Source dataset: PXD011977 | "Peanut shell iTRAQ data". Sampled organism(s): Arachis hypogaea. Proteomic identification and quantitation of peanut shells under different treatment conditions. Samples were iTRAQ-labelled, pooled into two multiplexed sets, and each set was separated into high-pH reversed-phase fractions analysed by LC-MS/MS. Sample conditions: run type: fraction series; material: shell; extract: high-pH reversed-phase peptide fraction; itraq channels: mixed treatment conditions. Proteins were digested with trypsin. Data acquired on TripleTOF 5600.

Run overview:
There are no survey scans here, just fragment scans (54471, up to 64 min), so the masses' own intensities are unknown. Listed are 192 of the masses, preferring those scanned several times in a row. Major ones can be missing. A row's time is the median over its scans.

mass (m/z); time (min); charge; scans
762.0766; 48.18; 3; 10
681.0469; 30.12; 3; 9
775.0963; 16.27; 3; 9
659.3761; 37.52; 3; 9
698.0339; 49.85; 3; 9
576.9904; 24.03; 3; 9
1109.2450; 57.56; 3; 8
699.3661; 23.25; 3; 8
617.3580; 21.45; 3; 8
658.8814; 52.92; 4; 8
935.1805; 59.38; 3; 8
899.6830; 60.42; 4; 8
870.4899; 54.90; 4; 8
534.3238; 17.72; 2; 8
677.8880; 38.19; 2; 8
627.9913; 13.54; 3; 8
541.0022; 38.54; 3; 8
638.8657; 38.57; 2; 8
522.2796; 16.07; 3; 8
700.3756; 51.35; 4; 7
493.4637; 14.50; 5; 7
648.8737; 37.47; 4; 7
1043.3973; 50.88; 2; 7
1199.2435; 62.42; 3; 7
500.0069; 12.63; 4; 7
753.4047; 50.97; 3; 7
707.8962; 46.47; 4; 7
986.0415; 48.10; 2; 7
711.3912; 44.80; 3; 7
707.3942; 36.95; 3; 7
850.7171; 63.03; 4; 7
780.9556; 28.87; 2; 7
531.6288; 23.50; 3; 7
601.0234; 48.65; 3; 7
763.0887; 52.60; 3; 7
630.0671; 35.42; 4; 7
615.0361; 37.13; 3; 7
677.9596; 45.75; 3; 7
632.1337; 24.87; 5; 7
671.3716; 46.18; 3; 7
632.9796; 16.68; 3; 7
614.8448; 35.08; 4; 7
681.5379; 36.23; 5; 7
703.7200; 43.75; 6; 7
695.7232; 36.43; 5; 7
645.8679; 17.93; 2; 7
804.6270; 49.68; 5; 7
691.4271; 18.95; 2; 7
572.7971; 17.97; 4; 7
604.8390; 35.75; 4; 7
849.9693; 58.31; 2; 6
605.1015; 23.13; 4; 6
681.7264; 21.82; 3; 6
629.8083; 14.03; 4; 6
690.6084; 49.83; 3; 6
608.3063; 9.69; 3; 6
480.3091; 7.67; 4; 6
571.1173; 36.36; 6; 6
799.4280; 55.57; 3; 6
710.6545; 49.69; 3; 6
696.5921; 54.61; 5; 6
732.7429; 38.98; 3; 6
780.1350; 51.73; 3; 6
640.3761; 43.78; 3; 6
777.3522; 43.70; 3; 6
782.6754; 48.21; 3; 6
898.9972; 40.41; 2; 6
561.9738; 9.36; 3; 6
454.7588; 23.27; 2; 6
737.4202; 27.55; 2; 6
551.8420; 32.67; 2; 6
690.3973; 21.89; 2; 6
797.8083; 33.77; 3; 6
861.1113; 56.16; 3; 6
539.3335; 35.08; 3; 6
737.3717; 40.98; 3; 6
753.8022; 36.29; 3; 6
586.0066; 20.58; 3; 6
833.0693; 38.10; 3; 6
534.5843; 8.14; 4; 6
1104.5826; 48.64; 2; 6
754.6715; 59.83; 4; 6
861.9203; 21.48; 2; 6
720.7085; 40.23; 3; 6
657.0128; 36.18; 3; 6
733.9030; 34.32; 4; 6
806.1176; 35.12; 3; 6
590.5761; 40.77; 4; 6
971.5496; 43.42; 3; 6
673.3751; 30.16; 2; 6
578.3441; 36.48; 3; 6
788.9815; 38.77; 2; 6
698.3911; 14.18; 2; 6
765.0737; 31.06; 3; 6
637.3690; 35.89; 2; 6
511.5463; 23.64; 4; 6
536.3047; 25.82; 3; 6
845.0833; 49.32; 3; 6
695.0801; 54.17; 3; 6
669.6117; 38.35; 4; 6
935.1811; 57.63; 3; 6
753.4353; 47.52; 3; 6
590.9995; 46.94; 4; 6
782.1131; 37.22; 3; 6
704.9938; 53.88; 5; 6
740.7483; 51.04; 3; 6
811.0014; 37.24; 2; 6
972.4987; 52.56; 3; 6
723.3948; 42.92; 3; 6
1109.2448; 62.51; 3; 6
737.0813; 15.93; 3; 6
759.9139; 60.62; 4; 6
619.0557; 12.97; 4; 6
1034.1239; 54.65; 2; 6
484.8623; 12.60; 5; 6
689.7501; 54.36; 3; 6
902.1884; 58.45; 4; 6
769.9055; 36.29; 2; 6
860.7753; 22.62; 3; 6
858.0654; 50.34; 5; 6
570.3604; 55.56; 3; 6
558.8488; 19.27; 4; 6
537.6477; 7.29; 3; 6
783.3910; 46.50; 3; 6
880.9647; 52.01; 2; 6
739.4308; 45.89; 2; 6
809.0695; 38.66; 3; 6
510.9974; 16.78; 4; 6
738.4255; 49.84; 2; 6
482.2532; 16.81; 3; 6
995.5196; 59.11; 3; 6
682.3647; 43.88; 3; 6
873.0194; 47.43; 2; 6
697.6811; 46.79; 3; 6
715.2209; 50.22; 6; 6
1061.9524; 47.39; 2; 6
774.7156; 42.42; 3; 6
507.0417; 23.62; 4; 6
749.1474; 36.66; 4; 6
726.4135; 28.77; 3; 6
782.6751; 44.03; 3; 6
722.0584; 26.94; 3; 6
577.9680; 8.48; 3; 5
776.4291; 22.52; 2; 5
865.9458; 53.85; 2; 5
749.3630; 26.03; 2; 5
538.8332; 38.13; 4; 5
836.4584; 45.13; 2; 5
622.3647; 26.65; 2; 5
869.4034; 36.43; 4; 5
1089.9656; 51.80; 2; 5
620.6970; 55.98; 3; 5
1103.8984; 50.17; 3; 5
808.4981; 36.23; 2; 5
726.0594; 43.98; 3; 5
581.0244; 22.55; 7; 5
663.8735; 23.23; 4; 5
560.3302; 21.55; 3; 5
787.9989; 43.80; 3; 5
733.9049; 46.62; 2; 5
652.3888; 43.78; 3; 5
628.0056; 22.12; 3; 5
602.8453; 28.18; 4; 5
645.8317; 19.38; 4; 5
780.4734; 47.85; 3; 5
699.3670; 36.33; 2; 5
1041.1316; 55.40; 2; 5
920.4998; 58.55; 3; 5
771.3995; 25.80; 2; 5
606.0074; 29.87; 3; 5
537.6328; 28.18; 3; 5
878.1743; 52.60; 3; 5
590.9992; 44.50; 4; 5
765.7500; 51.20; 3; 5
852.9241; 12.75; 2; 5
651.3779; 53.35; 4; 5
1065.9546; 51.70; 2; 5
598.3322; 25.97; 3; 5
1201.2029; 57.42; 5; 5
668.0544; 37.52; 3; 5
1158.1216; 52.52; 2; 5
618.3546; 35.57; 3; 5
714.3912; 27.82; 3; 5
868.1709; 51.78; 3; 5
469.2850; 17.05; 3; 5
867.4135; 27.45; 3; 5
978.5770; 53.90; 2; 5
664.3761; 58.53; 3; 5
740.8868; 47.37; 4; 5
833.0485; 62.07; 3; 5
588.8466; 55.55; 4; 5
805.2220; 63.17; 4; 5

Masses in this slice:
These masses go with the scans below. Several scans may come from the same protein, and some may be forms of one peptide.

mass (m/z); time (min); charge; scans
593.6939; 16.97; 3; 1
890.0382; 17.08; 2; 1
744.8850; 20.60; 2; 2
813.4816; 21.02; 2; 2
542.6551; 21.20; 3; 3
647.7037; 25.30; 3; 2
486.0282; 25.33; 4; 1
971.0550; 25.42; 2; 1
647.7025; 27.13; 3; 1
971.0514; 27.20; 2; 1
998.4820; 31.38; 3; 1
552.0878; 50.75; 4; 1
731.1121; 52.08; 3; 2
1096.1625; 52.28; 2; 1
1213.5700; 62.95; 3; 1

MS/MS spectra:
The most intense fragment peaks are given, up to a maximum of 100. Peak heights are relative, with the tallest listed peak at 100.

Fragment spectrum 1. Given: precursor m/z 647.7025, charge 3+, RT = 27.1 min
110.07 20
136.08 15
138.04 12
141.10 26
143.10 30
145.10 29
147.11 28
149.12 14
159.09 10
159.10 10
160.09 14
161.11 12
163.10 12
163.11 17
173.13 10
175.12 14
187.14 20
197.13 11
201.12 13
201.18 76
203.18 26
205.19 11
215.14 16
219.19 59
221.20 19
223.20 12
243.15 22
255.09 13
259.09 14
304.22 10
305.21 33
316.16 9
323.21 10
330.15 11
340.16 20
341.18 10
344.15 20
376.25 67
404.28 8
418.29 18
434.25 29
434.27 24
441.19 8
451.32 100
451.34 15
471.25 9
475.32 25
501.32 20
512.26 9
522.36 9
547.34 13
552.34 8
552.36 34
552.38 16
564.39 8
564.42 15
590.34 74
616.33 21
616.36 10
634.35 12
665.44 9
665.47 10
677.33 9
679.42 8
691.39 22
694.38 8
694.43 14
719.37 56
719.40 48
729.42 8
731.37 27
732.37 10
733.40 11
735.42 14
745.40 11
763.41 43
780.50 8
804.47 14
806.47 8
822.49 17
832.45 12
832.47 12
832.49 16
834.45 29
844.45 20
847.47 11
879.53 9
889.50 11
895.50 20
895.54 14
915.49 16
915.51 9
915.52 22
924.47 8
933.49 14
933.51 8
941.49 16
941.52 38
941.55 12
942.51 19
Call: [iTRAQ8plex]-AVDEITLN[Deamidated]DITK[iTRAQ8plex]
Match confidence: 95%
Competing matches: nothing close
From: Complex III subunit II (Ahy_B09g095018, A0A444XCR7)
Marked peaks: 451.32 [y_1]; 552.36 [y_2]; 665.44 [y_3]; 895.50 [y_5]; 376.25 [b_1]; 475.32 [b_2]; 590.34 [b_3]; 832.47 [b_5]; 933.51 [b_6]; 915.51 [b_6-H2O]; 804.47 [a_5]; 305.21 [cleaved tag]

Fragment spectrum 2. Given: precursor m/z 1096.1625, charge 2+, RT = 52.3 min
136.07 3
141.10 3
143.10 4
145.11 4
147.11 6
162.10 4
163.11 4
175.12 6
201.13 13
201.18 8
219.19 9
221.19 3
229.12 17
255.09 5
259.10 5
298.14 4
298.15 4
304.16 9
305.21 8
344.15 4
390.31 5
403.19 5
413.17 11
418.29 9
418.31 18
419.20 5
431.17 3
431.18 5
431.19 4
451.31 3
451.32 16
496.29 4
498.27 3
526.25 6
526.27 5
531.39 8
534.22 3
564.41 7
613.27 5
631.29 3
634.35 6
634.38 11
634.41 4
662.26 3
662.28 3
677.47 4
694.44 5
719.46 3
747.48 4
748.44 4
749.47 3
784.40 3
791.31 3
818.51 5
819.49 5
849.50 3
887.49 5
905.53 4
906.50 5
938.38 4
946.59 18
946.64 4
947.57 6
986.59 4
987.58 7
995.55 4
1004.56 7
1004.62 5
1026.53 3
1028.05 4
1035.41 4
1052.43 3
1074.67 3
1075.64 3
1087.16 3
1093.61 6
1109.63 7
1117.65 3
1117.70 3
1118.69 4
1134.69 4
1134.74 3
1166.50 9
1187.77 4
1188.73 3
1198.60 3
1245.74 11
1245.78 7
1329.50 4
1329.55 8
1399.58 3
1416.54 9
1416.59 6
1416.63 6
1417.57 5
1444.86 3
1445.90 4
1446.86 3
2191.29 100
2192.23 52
Call: [iTRAQ8plex]-ITDIASVLQPGDILK[iTRAQ8plex]
Match confidence: 90%
Competing matches: nothing close
From: Small ribosomal subunit protein bS1c (Ahy_B04g070038, A0A444ZEA1)
Marked peaks: 451.32 [y_1]; 564.41 [y_2]; 677.47 [y_3]; 946.59 [y_6]; 1074.67 [y_7]; 1444.86 [y_11]; 418.31 [b_1]; 634.38 [b_3]; 818.51 [b_5]; 905.53 [b_6]; 1117.70 [b_8]; 1245.74 [b_9]; 986.59 [b_7-H2O]; 390.31 [a_1]; 1087.16 [prec-H2O++]

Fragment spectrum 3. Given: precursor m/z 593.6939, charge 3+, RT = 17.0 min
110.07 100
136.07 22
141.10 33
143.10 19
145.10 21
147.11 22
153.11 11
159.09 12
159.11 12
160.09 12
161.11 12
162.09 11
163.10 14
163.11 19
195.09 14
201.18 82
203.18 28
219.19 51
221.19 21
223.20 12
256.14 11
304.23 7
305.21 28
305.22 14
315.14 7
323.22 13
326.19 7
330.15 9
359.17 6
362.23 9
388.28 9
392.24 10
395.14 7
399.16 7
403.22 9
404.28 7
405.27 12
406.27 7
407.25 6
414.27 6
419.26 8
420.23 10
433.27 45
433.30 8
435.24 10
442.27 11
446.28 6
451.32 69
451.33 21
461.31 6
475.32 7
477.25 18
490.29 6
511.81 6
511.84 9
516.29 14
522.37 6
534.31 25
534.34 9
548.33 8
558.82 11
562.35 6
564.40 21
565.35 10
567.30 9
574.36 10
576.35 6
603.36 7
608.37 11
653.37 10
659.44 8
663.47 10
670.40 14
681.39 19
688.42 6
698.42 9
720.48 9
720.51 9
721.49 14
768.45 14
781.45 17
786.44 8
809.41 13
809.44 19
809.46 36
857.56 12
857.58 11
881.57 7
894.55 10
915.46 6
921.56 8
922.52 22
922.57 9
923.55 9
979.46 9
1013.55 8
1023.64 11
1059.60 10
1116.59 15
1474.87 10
Call: [iTRAQ8plex]-QTFQLHGVLK[iTRAQ8plex]
Match confidence: 99%
Competing matches: nothing close
From: Sulfite reductase [ferredoxin], chloroplastic (Ahy_B03g067018, A0A445A5G2)
Marked peaks: 451.32 [y_1]; 564.40 [y_2]; 663.47 [y_3]; 720.48 [y_4]; 857.56 [y_5]; 433.27 [b_1]; 534.31 [b_2]; 681.39 [b_3]; 809.44 [b_4]; 922.52 [b_5]; 1059.60 [b_6]; 1116.59 [b_7]; 405.27 [a_1]; 781.45 [a_4]; 110.07 [imm. H]; 305.21 [cleaved tag]

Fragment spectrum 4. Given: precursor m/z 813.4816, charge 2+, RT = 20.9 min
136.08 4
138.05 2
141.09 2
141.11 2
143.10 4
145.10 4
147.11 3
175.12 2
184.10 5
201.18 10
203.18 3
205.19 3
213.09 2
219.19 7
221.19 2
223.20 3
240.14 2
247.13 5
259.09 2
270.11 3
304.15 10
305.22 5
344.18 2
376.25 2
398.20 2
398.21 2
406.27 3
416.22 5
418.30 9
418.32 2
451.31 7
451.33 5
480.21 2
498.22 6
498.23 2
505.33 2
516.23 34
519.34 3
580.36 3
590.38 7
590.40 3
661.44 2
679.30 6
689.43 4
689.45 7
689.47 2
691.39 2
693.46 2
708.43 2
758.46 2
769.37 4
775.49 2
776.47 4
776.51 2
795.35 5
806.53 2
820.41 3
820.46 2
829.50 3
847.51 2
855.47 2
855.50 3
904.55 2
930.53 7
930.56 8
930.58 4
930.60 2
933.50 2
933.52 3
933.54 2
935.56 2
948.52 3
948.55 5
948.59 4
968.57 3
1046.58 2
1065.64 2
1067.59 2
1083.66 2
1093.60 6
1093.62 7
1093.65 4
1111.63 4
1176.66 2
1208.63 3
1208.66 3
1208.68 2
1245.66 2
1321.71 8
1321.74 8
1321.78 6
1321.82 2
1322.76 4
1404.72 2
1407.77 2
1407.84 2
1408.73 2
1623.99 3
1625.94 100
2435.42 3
Call: [iTRAQ8plex]-LSGEELLEK[iTRAQ8plex]
Match confidence: 90%
Competing matches: nothing close
From: Small ribosomal subunit protein bS1c (Ahy_B04g070038, A0A444ZEA1)
Marked peaks: 451.31 [y_1]; 580.36 [y_2]; 693.46 [y_3]; 806.53 [y_4]; 935.56 [y_5]; 1208.66 [y_8]; 418.30 [b_1]; 505.33 [b_2]; 691.39 [b_4]; 933.52 [b_6]; 1625.94 [prec]

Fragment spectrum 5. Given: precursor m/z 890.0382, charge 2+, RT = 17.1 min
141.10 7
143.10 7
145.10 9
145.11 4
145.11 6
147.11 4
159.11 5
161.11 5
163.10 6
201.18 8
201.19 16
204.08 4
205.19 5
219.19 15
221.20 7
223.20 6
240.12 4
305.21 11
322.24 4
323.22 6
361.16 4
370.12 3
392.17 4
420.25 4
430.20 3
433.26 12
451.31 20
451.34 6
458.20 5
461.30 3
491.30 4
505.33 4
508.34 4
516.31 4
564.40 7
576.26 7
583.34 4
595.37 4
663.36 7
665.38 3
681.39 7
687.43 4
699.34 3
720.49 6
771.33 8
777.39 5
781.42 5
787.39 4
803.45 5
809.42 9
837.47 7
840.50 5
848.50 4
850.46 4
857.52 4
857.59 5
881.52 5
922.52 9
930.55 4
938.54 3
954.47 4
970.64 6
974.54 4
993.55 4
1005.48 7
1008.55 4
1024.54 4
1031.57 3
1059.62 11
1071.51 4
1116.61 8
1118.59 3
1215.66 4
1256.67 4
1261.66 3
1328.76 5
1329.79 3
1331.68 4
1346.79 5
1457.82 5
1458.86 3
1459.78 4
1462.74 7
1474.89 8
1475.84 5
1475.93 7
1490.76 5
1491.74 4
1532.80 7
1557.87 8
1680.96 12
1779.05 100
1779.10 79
The same neutral mass as scan 3, in a different charge state and at about the same time. Shared peaks include that scan's b_1, b_3, b_5, b_7, y_1, y_2 and y_4.
Call: [iTRAQ8plex]-QTFQLHGVLK[iTRAQ8plex]
Match confidence: 99%
Competing matches: nothing close
From: Sulfite reductase [ferredoxin], chloroplastic (Ahy_B03g067018, A0A445A5G2)
Marked peaks: 451.31 [y_1]; 564.40 [y_2]; 720.49 [y_4]; 970.64 [y_6]; 1346.79 [y_9]; 433.26 [b_1]; 681.39 [b_3]; 922.52 [b_5]; 1116.61 [b_7]; 1215.66 [b_8]; 1328.76 [b_9]; 840.50 [y_5-NH3]; 1329.79 [y_9-NH3]; 665.38 [y_9-NH3++]; 516.31 [b_2-H2O]; 663.36 [b_3-H2O]; 881.52 [prec-NH3++]; 1779.05 [prec]; 305.21 [cleaved tag]

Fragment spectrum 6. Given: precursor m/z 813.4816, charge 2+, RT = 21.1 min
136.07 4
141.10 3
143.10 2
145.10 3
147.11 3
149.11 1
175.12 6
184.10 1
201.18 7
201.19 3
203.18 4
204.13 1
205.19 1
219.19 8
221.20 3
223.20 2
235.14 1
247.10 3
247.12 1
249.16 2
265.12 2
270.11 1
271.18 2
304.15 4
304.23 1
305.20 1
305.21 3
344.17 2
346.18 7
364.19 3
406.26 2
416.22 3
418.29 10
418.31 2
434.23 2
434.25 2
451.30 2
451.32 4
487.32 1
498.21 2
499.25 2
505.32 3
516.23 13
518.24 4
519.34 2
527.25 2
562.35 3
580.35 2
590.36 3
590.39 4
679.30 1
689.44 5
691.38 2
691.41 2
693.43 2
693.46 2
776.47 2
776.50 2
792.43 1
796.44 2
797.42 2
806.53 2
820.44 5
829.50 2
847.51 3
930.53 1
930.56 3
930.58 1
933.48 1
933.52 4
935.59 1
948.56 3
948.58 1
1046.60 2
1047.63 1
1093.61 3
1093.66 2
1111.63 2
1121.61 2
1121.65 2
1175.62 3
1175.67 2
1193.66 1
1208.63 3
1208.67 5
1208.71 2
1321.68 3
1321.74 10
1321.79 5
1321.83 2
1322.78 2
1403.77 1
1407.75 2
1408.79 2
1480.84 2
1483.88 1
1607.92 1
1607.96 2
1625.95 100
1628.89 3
The same precursor as scan 4 and at about the same time. Shared peaks include that scan's b_1, b_2, b_4, b_6, y_1, y_4 and y_8.
Call: [iTRAQ8plex]-LSGEELLEK[iTRAQ8plex]
Match confidence: 90%
Competing matches: nothing close
From: Small ribosomal subunit protein bS1c (Ahy_B04g070038, A0A444ZEA1)
Marked peaks: 451.32 [y_1]; 693.43 [y_3]; 806.53 [y_4]; 1121.65 [y_7]; 1208.67 [y_8]; 418.29 [b_1]; 505.32 [b_2]; 562.35 [b_3]; 691.38 [b_4]; 820.44 [b_5]; 933.52 [b_6]; 1046.60 [b_7]; 1175.67 [b_8]; 487.32 [b_2-H2O]; 1625.95 [prec]; 305.21 [cleaved tag]

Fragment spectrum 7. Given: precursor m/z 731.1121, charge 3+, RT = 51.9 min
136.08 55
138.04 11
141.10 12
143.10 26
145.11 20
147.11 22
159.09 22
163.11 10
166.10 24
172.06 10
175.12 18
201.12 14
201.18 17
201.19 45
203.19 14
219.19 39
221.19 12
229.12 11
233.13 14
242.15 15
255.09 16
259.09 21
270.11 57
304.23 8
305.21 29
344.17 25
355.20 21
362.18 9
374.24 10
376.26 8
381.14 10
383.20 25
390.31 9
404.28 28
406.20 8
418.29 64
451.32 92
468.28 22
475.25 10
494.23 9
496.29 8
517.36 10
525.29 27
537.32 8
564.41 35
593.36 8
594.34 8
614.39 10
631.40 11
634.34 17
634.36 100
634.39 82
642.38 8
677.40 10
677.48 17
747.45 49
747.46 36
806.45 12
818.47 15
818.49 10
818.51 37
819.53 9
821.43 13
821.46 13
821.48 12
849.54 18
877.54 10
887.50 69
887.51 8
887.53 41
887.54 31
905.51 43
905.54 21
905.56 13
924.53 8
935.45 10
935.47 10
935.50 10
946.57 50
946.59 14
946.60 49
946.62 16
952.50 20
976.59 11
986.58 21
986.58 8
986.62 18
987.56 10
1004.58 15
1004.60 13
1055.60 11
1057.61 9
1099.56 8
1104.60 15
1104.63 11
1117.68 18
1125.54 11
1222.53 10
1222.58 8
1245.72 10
The same neutral mass as scan 2, in a different charge state and at about the same time. The peaks in common include scan 2's b_6, b_8, b_9, y_1, y_2, y_3 and y_6.
Call: [iTRAQ8plex]-ITDIASVLQPGDILK[iTRAQ8plex]
Match confidence: 99%
Competing matches: nothing close
From: Small ribosomal subunit protein bS1c (Ahy_B04g070038, A0A444ZEA1)
Marked peaks: 451.32 [y_1]; 564.41 [y_2]; 677.48 [y_3]; 849.54 [y_5]; 946.59 [y_6]; 887.53 [y_14++]; 418.29 [b_1]; 634.36 [b_3]; 747.46 [b_4]; 818.49 [b_5]; 905.51 [b_6]; 1004.60 [b_7]; 1117.68 [b_8]; 1245.72 [b_9]; 1057.61 [y_7-NH3]; 887.51 [b_6-H2O]; 986.58 [b_7-H2O]; 383.20 [int PGDI]

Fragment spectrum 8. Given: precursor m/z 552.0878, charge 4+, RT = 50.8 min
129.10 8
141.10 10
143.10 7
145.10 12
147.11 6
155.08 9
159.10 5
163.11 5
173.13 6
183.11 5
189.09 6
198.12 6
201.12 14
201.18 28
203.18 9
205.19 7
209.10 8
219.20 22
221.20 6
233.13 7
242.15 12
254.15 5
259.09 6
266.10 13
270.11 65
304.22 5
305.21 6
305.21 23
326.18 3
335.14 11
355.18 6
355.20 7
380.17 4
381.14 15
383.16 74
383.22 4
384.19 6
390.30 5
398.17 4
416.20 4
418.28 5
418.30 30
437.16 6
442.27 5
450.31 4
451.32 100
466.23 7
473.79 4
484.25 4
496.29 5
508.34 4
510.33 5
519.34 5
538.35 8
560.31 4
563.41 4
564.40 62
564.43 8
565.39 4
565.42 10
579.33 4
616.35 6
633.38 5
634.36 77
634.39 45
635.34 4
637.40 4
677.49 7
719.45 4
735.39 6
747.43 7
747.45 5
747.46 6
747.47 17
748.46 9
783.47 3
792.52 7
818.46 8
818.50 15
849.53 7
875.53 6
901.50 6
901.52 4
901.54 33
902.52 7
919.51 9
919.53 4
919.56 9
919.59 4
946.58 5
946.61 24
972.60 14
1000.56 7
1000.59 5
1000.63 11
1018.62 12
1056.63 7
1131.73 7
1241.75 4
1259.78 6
Call: [iTRAQ8plex]-ITDIATVLQPGDILK[iTRAQ8plex]
Match confidence: 99%
Competing matches: nothing close
From: a variant or close relative of Small ribosomal subunit protein bS1c (Ahy_B04g070038, A0A444ZEA1)
Marked peaks: 451.32 [y_1]; 564.40 [y_2]; 677.49 [y_3]; 792.52 [y_4]; 849.53 [y_5]; 946.58 [y_6]; 473.79 [y_6++]; 418.30 [b_1]; 519.34 [b_2]; 634.36 [b_3]; 747.45 [b_4]; 818.50 [b_5]; 919.53 [b_6]; 1018.62 [b_7]; 1056.63 [y_7-H2O]; 616.35 [b_3-H2O]; 901.54 [b_6-H2O]; 1000.59 [b_7-H2O]; 1241.75 [b_9-H2O]; 390.30 [a_1]; 719.45 [a_4]; 270.11 [int PGD]; 305.21 [cleaved tag]

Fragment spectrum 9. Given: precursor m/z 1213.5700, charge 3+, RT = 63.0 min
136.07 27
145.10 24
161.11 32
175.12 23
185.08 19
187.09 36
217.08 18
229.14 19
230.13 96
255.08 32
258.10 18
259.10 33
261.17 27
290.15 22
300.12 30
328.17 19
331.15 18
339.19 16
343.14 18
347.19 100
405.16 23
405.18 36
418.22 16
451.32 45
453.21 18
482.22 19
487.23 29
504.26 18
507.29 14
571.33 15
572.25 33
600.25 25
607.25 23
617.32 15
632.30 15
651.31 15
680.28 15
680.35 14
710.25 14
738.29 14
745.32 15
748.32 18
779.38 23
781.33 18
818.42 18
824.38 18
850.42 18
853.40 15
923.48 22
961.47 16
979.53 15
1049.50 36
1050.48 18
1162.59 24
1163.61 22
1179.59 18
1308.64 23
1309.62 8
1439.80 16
Call: no peptide assigned

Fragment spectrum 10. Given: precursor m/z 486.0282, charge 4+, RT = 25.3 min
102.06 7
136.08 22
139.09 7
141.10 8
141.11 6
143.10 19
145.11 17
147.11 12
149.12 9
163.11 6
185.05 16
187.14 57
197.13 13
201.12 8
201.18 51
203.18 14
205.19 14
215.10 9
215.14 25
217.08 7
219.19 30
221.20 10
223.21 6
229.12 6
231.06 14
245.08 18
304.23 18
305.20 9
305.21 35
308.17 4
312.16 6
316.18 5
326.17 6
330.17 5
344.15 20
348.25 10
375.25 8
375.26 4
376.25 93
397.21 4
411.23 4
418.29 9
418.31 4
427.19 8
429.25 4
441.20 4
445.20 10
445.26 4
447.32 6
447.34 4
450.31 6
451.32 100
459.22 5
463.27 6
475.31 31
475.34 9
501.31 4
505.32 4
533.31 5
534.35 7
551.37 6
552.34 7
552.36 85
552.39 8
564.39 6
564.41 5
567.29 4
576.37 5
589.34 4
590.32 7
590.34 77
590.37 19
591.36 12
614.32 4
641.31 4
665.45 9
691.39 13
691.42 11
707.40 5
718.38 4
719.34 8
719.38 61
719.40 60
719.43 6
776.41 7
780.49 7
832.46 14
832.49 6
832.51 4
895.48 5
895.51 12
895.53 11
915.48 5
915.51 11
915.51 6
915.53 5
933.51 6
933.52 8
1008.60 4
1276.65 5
The same neutral mass as scan 1, in a different charge state, but 2 min earlier. Recurring here: scan 1's b_2, b_3, b_5, b_6, y_1, y_2, y_3 and y_5.
Call: [iTRAQ8plex]-AVDEITLN[Deamidated]DITK[iTRAQ8plex]
Match confidence: 95%
Competing matches: nothing close
From: Complex III subunit II (Ahy_B09g095018, A0A444XCR7)
Marked peaks: 451.32 [y_1]; 552.36 [y_2]; 665.45 [y_3]; 895.51 [y_5]; 1008.60 [y_6]; 376.25 [b_1]; 475.31 [b_2]; 590.34 [b_3]; 719.38 [b_4]; 832.46 [b_5]; 933.52 [b_6]; 1276.65 [b_9]; 534.35 [y_2-H2O]; 915.51 [b_6-H2O]; 348.25 [a_1]; 447.32 [a_2]; 691.39 [a_4]; 344.15 [int VDE]; 102.06 [imm. E]; 305.21 [cleaved tag]

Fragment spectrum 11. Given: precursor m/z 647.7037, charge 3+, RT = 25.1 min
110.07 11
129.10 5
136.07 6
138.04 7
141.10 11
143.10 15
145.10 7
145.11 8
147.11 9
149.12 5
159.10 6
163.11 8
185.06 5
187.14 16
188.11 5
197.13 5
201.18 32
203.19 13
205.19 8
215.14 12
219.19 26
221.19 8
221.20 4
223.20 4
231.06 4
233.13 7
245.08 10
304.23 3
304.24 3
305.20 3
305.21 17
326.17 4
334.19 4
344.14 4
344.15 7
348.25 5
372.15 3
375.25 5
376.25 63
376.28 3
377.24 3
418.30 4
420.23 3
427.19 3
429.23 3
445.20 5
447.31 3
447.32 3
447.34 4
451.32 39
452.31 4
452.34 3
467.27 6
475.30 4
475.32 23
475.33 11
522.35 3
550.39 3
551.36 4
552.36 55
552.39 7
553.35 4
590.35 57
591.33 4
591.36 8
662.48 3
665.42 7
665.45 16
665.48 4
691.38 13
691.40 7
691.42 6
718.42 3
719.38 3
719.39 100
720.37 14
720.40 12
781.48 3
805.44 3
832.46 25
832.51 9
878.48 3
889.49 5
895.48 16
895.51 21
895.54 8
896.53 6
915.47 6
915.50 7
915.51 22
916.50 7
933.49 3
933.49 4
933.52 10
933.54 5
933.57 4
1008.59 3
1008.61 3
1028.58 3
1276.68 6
The same precursor as scan 1, but 2 min earlier. Recurring here: that scan's b_2, b_3, b_5, b_6, y_1, y_2, y_3 and y_5.
Call: [iTRAQ8plex]-AVDEITLN[Deamidated]DITK[iTRAQ8plex]
Match confidence: 95%
Competing matches: nothing close
From: Complex III subunit II (Ahy_B09g095018, A0A444XCR7)
Marked peaks: 451.32 [y_1]; 552.36 [y_2]; 665.45 [y_3]; 895.51 [y_5]; 1008.59 [y_6]; 376.25 [b_1]; 475.32 [b_2]; 590.35 [b_3]; 719.39 [b_4]; 832.46 [b_5]; 933.52 [b_6]; 1276.68 [b_9]; 878.48 [y_5-NH3]; 915.51 [b_6-H2O]; 1028.58 [b_7-H2O]; 348.25 [a_1]; 447.32 [a_2]; 187.14 [int IT-CO]; 197.13 [int IT-H2O]; 215.14 [int IT]; 245.08 [int DE]; 305.21 [cleaved tag]

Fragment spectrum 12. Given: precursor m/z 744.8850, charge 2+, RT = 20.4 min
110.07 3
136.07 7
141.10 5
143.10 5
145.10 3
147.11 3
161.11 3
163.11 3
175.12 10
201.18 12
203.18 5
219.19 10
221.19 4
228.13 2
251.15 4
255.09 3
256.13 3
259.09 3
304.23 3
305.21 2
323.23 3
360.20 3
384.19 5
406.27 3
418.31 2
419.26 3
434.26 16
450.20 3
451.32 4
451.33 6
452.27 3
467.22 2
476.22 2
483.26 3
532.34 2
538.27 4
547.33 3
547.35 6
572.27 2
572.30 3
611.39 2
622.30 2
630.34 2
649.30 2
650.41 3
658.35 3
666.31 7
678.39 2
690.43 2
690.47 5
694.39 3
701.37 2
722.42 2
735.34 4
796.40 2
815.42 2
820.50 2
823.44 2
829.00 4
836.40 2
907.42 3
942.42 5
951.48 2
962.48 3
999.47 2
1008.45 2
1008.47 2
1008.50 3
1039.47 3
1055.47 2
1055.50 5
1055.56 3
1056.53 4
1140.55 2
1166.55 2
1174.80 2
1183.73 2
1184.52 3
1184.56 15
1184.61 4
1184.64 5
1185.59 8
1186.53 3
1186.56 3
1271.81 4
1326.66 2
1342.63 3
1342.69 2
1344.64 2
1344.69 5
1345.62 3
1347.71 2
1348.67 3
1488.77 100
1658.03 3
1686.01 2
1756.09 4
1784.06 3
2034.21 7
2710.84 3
Call: [iTRAQ8plex]-ELFEQAYER
Match confidence: 99%
Competing matches: nothing close
From: Small ribosomal subunit protein bS1c (Ahy_B04g070038, A0A444ZEA1)
Marked peaks: 175.12 [y_1]; 467.22 [y_3]; 538.27 [y_4]; 666.31 [y_5]; 942.42 [y_7]; 1055.50 [y_8]; 434.26 [b_1]; 547.35 [b_2]; 694.39 [b_3]; 823.44 [b_4]; 1185.59 [b_7]; 450.20 [y_3-NH3]; 649.30 [y_5-NH3]; 406.27 [a_1]; 136.07 [imm. Y]

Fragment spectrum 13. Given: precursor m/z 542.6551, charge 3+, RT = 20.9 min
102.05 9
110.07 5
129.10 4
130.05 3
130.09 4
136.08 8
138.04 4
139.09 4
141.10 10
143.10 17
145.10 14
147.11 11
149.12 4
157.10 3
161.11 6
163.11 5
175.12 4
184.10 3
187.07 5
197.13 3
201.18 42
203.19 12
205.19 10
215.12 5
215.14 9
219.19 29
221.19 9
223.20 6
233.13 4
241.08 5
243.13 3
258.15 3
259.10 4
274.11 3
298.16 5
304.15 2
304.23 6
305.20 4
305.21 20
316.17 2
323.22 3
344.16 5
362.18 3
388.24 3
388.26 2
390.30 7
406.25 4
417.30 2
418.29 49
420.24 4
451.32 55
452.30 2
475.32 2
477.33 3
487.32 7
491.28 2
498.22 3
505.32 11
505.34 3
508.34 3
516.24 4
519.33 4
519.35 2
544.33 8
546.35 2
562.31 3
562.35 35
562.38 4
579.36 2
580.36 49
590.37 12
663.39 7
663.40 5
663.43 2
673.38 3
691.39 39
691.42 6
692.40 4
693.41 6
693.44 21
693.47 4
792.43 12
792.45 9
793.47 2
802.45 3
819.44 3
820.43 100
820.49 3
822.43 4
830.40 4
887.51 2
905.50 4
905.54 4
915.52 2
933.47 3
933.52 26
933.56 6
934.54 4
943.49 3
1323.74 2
Same neutral mass as scan 4, at another charge and at about the same time. Recurring here: that scan's b_1, b_2, b_4, b_6, y_1, y_2 and y_3.
Call: [iTRAQ8plex]-LSGEELLEK[iTRAQ8plex]
Match confidence: 99%
Competing matches: nothing close
From: Small ribosomal subunit protein bS1c (Ahy_B04g070038, A0A444ZEA1)
Marked peaks: 451.32 [y_1]; 580.36 [y_2]; 693.44 [y_3]; 418.29 [b_1]; 505.32 [b_2]; 562.35 [b_3]; 691.39 [b_4]; 820.43 [b_5]; 933.52 [b_6]; 487.32 [b_2-H2O]; 544.33 [b_3-H2O]; 673.38 [b_4-H2O]; 915.52 [b_6-H2O]; 390.30 [a_1]; 477.33 [a_2]; 187.07 [int GE]; 102.05 [imm. E]; 305.21 [cleaved tag]

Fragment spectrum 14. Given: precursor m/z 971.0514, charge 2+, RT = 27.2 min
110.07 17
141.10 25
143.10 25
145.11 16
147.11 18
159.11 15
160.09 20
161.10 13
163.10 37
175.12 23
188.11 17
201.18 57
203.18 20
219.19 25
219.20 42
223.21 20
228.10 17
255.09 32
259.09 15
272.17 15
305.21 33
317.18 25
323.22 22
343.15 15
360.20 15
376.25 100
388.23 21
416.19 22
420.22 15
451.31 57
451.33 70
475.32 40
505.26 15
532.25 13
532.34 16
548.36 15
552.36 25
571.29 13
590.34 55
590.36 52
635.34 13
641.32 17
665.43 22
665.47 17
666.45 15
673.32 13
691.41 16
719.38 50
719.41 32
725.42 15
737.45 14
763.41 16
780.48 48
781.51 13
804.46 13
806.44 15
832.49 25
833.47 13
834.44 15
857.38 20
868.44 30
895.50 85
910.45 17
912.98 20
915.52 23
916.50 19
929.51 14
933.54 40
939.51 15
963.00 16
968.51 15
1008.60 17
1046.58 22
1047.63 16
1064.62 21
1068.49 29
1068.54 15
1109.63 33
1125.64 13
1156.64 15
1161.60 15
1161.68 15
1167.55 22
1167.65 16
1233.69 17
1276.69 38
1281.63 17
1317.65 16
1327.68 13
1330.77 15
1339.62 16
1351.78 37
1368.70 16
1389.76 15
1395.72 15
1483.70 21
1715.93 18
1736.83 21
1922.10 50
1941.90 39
Same neutral mass as scan 11, at another charge, but 2 min later. Recurring here: scan 11's b_1, b_2, b_3, b_4, y_1, y_2, y_5 and y_6.
Call: [iTRAQ8plex]-AVDEITLN[Deamidated]DITK[iTRAQ8plex]
Match confidence: 99%
Competing matches: nothing close
From: Complex III subunit II (Ahy_B09g095018, A0A444XCR7)
Marked peaks: 451.33 [y_1]; 552.36 [y_2]; 780.48 [y_4]; 895.50 [y_5]; 1008.60 [y_6]; 1109.63 [y_7]; 1351.78 [y_9]; 376.25 [b_1]; 475.32 [b_2]; 590.34 [b_3]; 719.38 [b_4]; 1389.76 [b_10]; 915.52 [b_6-H2O]

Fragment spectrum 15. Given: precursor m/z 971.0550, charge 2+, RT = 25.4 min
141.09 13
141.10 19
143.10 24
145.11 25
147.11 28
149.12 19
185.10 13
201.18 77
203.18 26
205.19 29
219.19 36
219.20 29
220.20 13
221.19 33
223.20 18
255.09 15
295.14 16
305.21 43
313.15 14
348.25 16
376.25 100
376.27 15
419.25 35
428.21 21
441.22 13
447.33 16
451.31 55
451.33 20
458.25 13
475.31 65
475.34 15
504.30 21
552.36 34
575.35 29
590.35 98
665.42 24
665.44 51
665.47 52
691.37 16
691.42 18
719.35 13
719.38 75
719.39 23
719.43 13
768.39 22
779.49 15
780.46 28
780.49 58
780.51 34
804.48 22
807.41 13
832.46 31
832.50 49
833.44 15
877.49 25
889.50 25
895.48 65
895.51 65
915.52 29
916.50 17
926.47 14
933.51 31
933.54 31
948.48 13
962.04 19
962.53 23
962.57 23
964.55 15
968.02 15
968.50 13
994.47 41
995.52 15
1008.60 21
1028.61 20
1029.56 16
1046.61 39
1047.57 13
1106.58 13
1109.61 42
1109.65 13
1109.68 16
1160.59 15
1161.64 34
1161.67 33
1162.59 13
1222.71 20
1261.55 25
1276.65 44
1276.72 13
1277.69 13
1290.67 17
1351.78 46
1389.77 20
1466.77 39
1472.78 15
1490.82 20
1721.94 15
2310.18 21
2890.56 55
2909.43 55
Same neutral mass as scan 11, in a different charge state and at about the same time. Recurring here: scan 11's b_5, b_6, b_9, y_1, y_2, y_3, y_5 and y_6.
Call: [iTRAQ8plex]-AVDEITLN[Deamidated]DITK[iTRAQ8plex]
Match confidence: 99%
Competing matches: nothing close
From: Complex III subunit II (Ahy_B09g095018, A0A444XCR7)
Marked peaks: 451.31 [y_1]; 552.36 [y_2]; 665.44 [y_3]; 780.49 [y_4]; 895.51 [y_5]; 1008.60 [y_6]; 1109.65 [y_7]; 1222.71 [y_8]; 1351.78 [y_9]; 1466.77 [y_10]; 376.25 [b_1]; 475.31 [b_2]; 590.35 [b_3]; 719.39 [b_4]; 832.46 [b_5]; 933.51 [b_6]; 1046.61 [b_7]; 1161.64 [b_8]; 1276.65 [b_9]; 1389.77 [b_10]; 877.49 [y_5-H2O]; 915.52 [b_6-H2O]; 1028.61 [b_7-H2O]; 1472.78 [b_11-H2O]; 348.25 [a_1]; 447.33 [a_2]; 804.48 [a_5]; 962.04 [prec-H2O++]; 962.53 [prec-NH3++]

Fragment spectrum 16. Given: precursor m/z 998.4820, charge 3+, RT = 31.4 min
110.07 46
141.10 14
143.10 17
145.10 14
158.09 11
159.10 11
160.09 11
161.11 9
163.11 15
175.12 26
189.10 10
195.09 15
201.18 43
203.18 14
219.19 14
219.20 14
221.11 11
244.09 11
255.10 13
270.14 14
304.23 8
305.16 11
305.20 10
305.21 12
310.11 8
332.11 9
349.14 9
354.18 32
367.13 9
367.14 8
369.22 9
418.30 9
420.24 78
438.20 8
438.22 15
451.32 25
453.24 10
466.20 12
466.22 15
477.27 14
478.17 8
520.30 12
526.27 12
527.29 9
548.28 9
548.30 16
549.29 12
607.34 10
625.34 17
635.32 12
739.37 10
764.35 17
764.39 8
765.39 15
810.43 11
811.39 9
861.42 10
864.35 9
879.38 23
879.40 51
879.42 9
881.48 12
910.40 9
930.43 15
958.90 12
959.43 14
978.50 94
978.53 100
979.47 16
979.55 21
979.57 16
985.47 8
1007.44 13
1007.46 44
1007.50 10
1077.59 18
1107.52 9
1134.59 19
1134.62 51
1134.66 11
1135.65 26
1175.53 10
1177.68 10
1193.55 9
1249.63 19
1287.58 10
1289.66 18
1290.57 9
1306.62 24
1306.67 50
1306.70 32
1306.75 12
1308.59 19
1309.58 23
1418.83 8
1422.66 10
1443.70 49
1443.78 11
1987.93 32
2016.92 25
Call: [iTRAQ8plex]-DGASEDQVSDLEHGDGVPAANVGFFR
Match confidence: 99%
Competing matches: nothing close
From: ABC transporter B family member (Ahy_B01g056619, A0A445AZ78)
Marked peaks: 175.12 [y_1]; 526.27 [y_4]; 625.34 [y_5]; 810.43 [y_7]; 978.50 [y_9]; 1077.59 [y_10]; 1134.59 [y_11]; 1249.63 [y_12]; 1306.67 [y_13]; 1443.70 [y_14]; 1287.58 [y_25++]; 420.24 [b_1]; 548.30 [b_3]; 635.32 [b_4]; 879.40 [b_6]; 1007.46 [b_7]; 1193.55 [b_9]; 1308.59 [b_10]; 930.43 [b_15++]; 158.09 [y_1-NH3]; 305.16 [y_2-NH3]; 985.47 [y_19-NH3++]; 1175.53 [b_9-H2O]; 1290.57 [b_10-H2O]; 520.30 [a_3]; 607.34 [a_4]; 310.11 [int HGD]; 332.11 [int SED]; 354.18 [int PAAN]; 453.24 [int PAANV]; 110.07 [imm. H]; 305.21 [cleaved tag]

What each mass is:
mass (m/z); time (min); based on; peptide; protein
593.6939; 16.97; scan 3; [iTRAQ8plex]-QTFQLHGVLK[iTRAQ8plex]; Sulfite reductase [ferredoxin], chloroplastic (A0A445A5G2)
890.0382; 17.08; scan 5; [iTRAQ8plex]-QTFQLHGVLK[iTRAQ8plex]; Sulfite reductase [ferredoxin], chloroplastic (A0A445A5G2)
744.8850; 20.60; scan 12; [iTRAQ8plex]-ELFEQAYER; Small ribosomal subunit protein bS1c (A0A444ZEA1)
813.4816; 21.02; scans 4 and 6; [iTRAQ8plex]-LSGEELLEK[iTRAQ8plex]; Small ribosomal subunit protein bS1c (A0A444ZEA1)
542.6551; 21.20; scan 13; [iTRAQ8plex]-LSGEELLEK[iTRAQ8plex]; Small ribosomal subunit protein bS1c (A0A444ZEA1)
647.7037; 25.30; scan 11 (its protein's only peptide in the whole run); [iTRAQ8plex]-AVDEITLN[Deamidated]DITK[iTRAQ8plex]; Complex III subunit II (A0A444XCR7) (rests on one peptide)
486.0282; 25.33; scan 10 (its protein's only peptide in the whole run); [iTRAQ8plex]-AVDEITLN[Deamidated]DITK[iTRAQ8plex]; Complex III subunit II (A0A444XCR7) (rests on one peptide)
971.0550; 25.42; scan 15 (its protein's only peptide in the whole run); [iTRAQ8plex]-AVDEITLN[Deamidated]DITK[iTRAQ8plex]; Complex III subunit II (A0A444XCR7) (rests on one peptide)
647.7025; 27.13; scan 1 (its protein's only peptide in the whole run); [iTRAQ8plex]-AVDEITLN[Deamidated]DITK[iTRAQ8plex]; Complex III subunit II (A0A444XCR7) (rests on one peptide)
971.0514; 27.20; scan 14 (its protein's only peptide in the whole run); [iTRAQ8plex]-AVDEITLN[Deamidated]DITK[iTRAQ8plex]; Complex III subunit II (A0A444XCR7) (rests on one peptide)
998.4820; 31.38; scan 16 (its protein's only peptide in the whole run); [iTRAQ8plex]-DGASEDQVSDLEHGDGVPAANVGFFR; ABC transporter B family member (A0A445AZ78) (rests on one peptide)
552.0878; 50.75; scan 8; [iTRAQ8plex]-ITDIATVLQPGDILK[iTRAQ8plex]; a variant or close relative of Small ribosomal subunit protein bS1c (A0A444ZEA1)
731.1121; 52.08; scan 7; [iTRAQ8plex]-ITDIASVLQPGDILK[iTRAQ8plex]; Small ribosomal subunit protein bS1c (A0A444ZEA1)
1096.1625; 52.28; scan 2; [iTRAQ8plex]-ITDIASVLQPGDILK[iTRAQ8plex]; Small ribosomal subunit protein bS1c (A0A444ZEA1)
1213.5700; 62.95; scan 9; unknown; -

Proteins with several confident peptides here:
- Scans 2, 4, 6, 7, 8, 12 and 13: 4 peptides of Small ribosomal subunit protein bS1c (Ahy_B04g070038, A0A444ZEA1) or of its close relatives.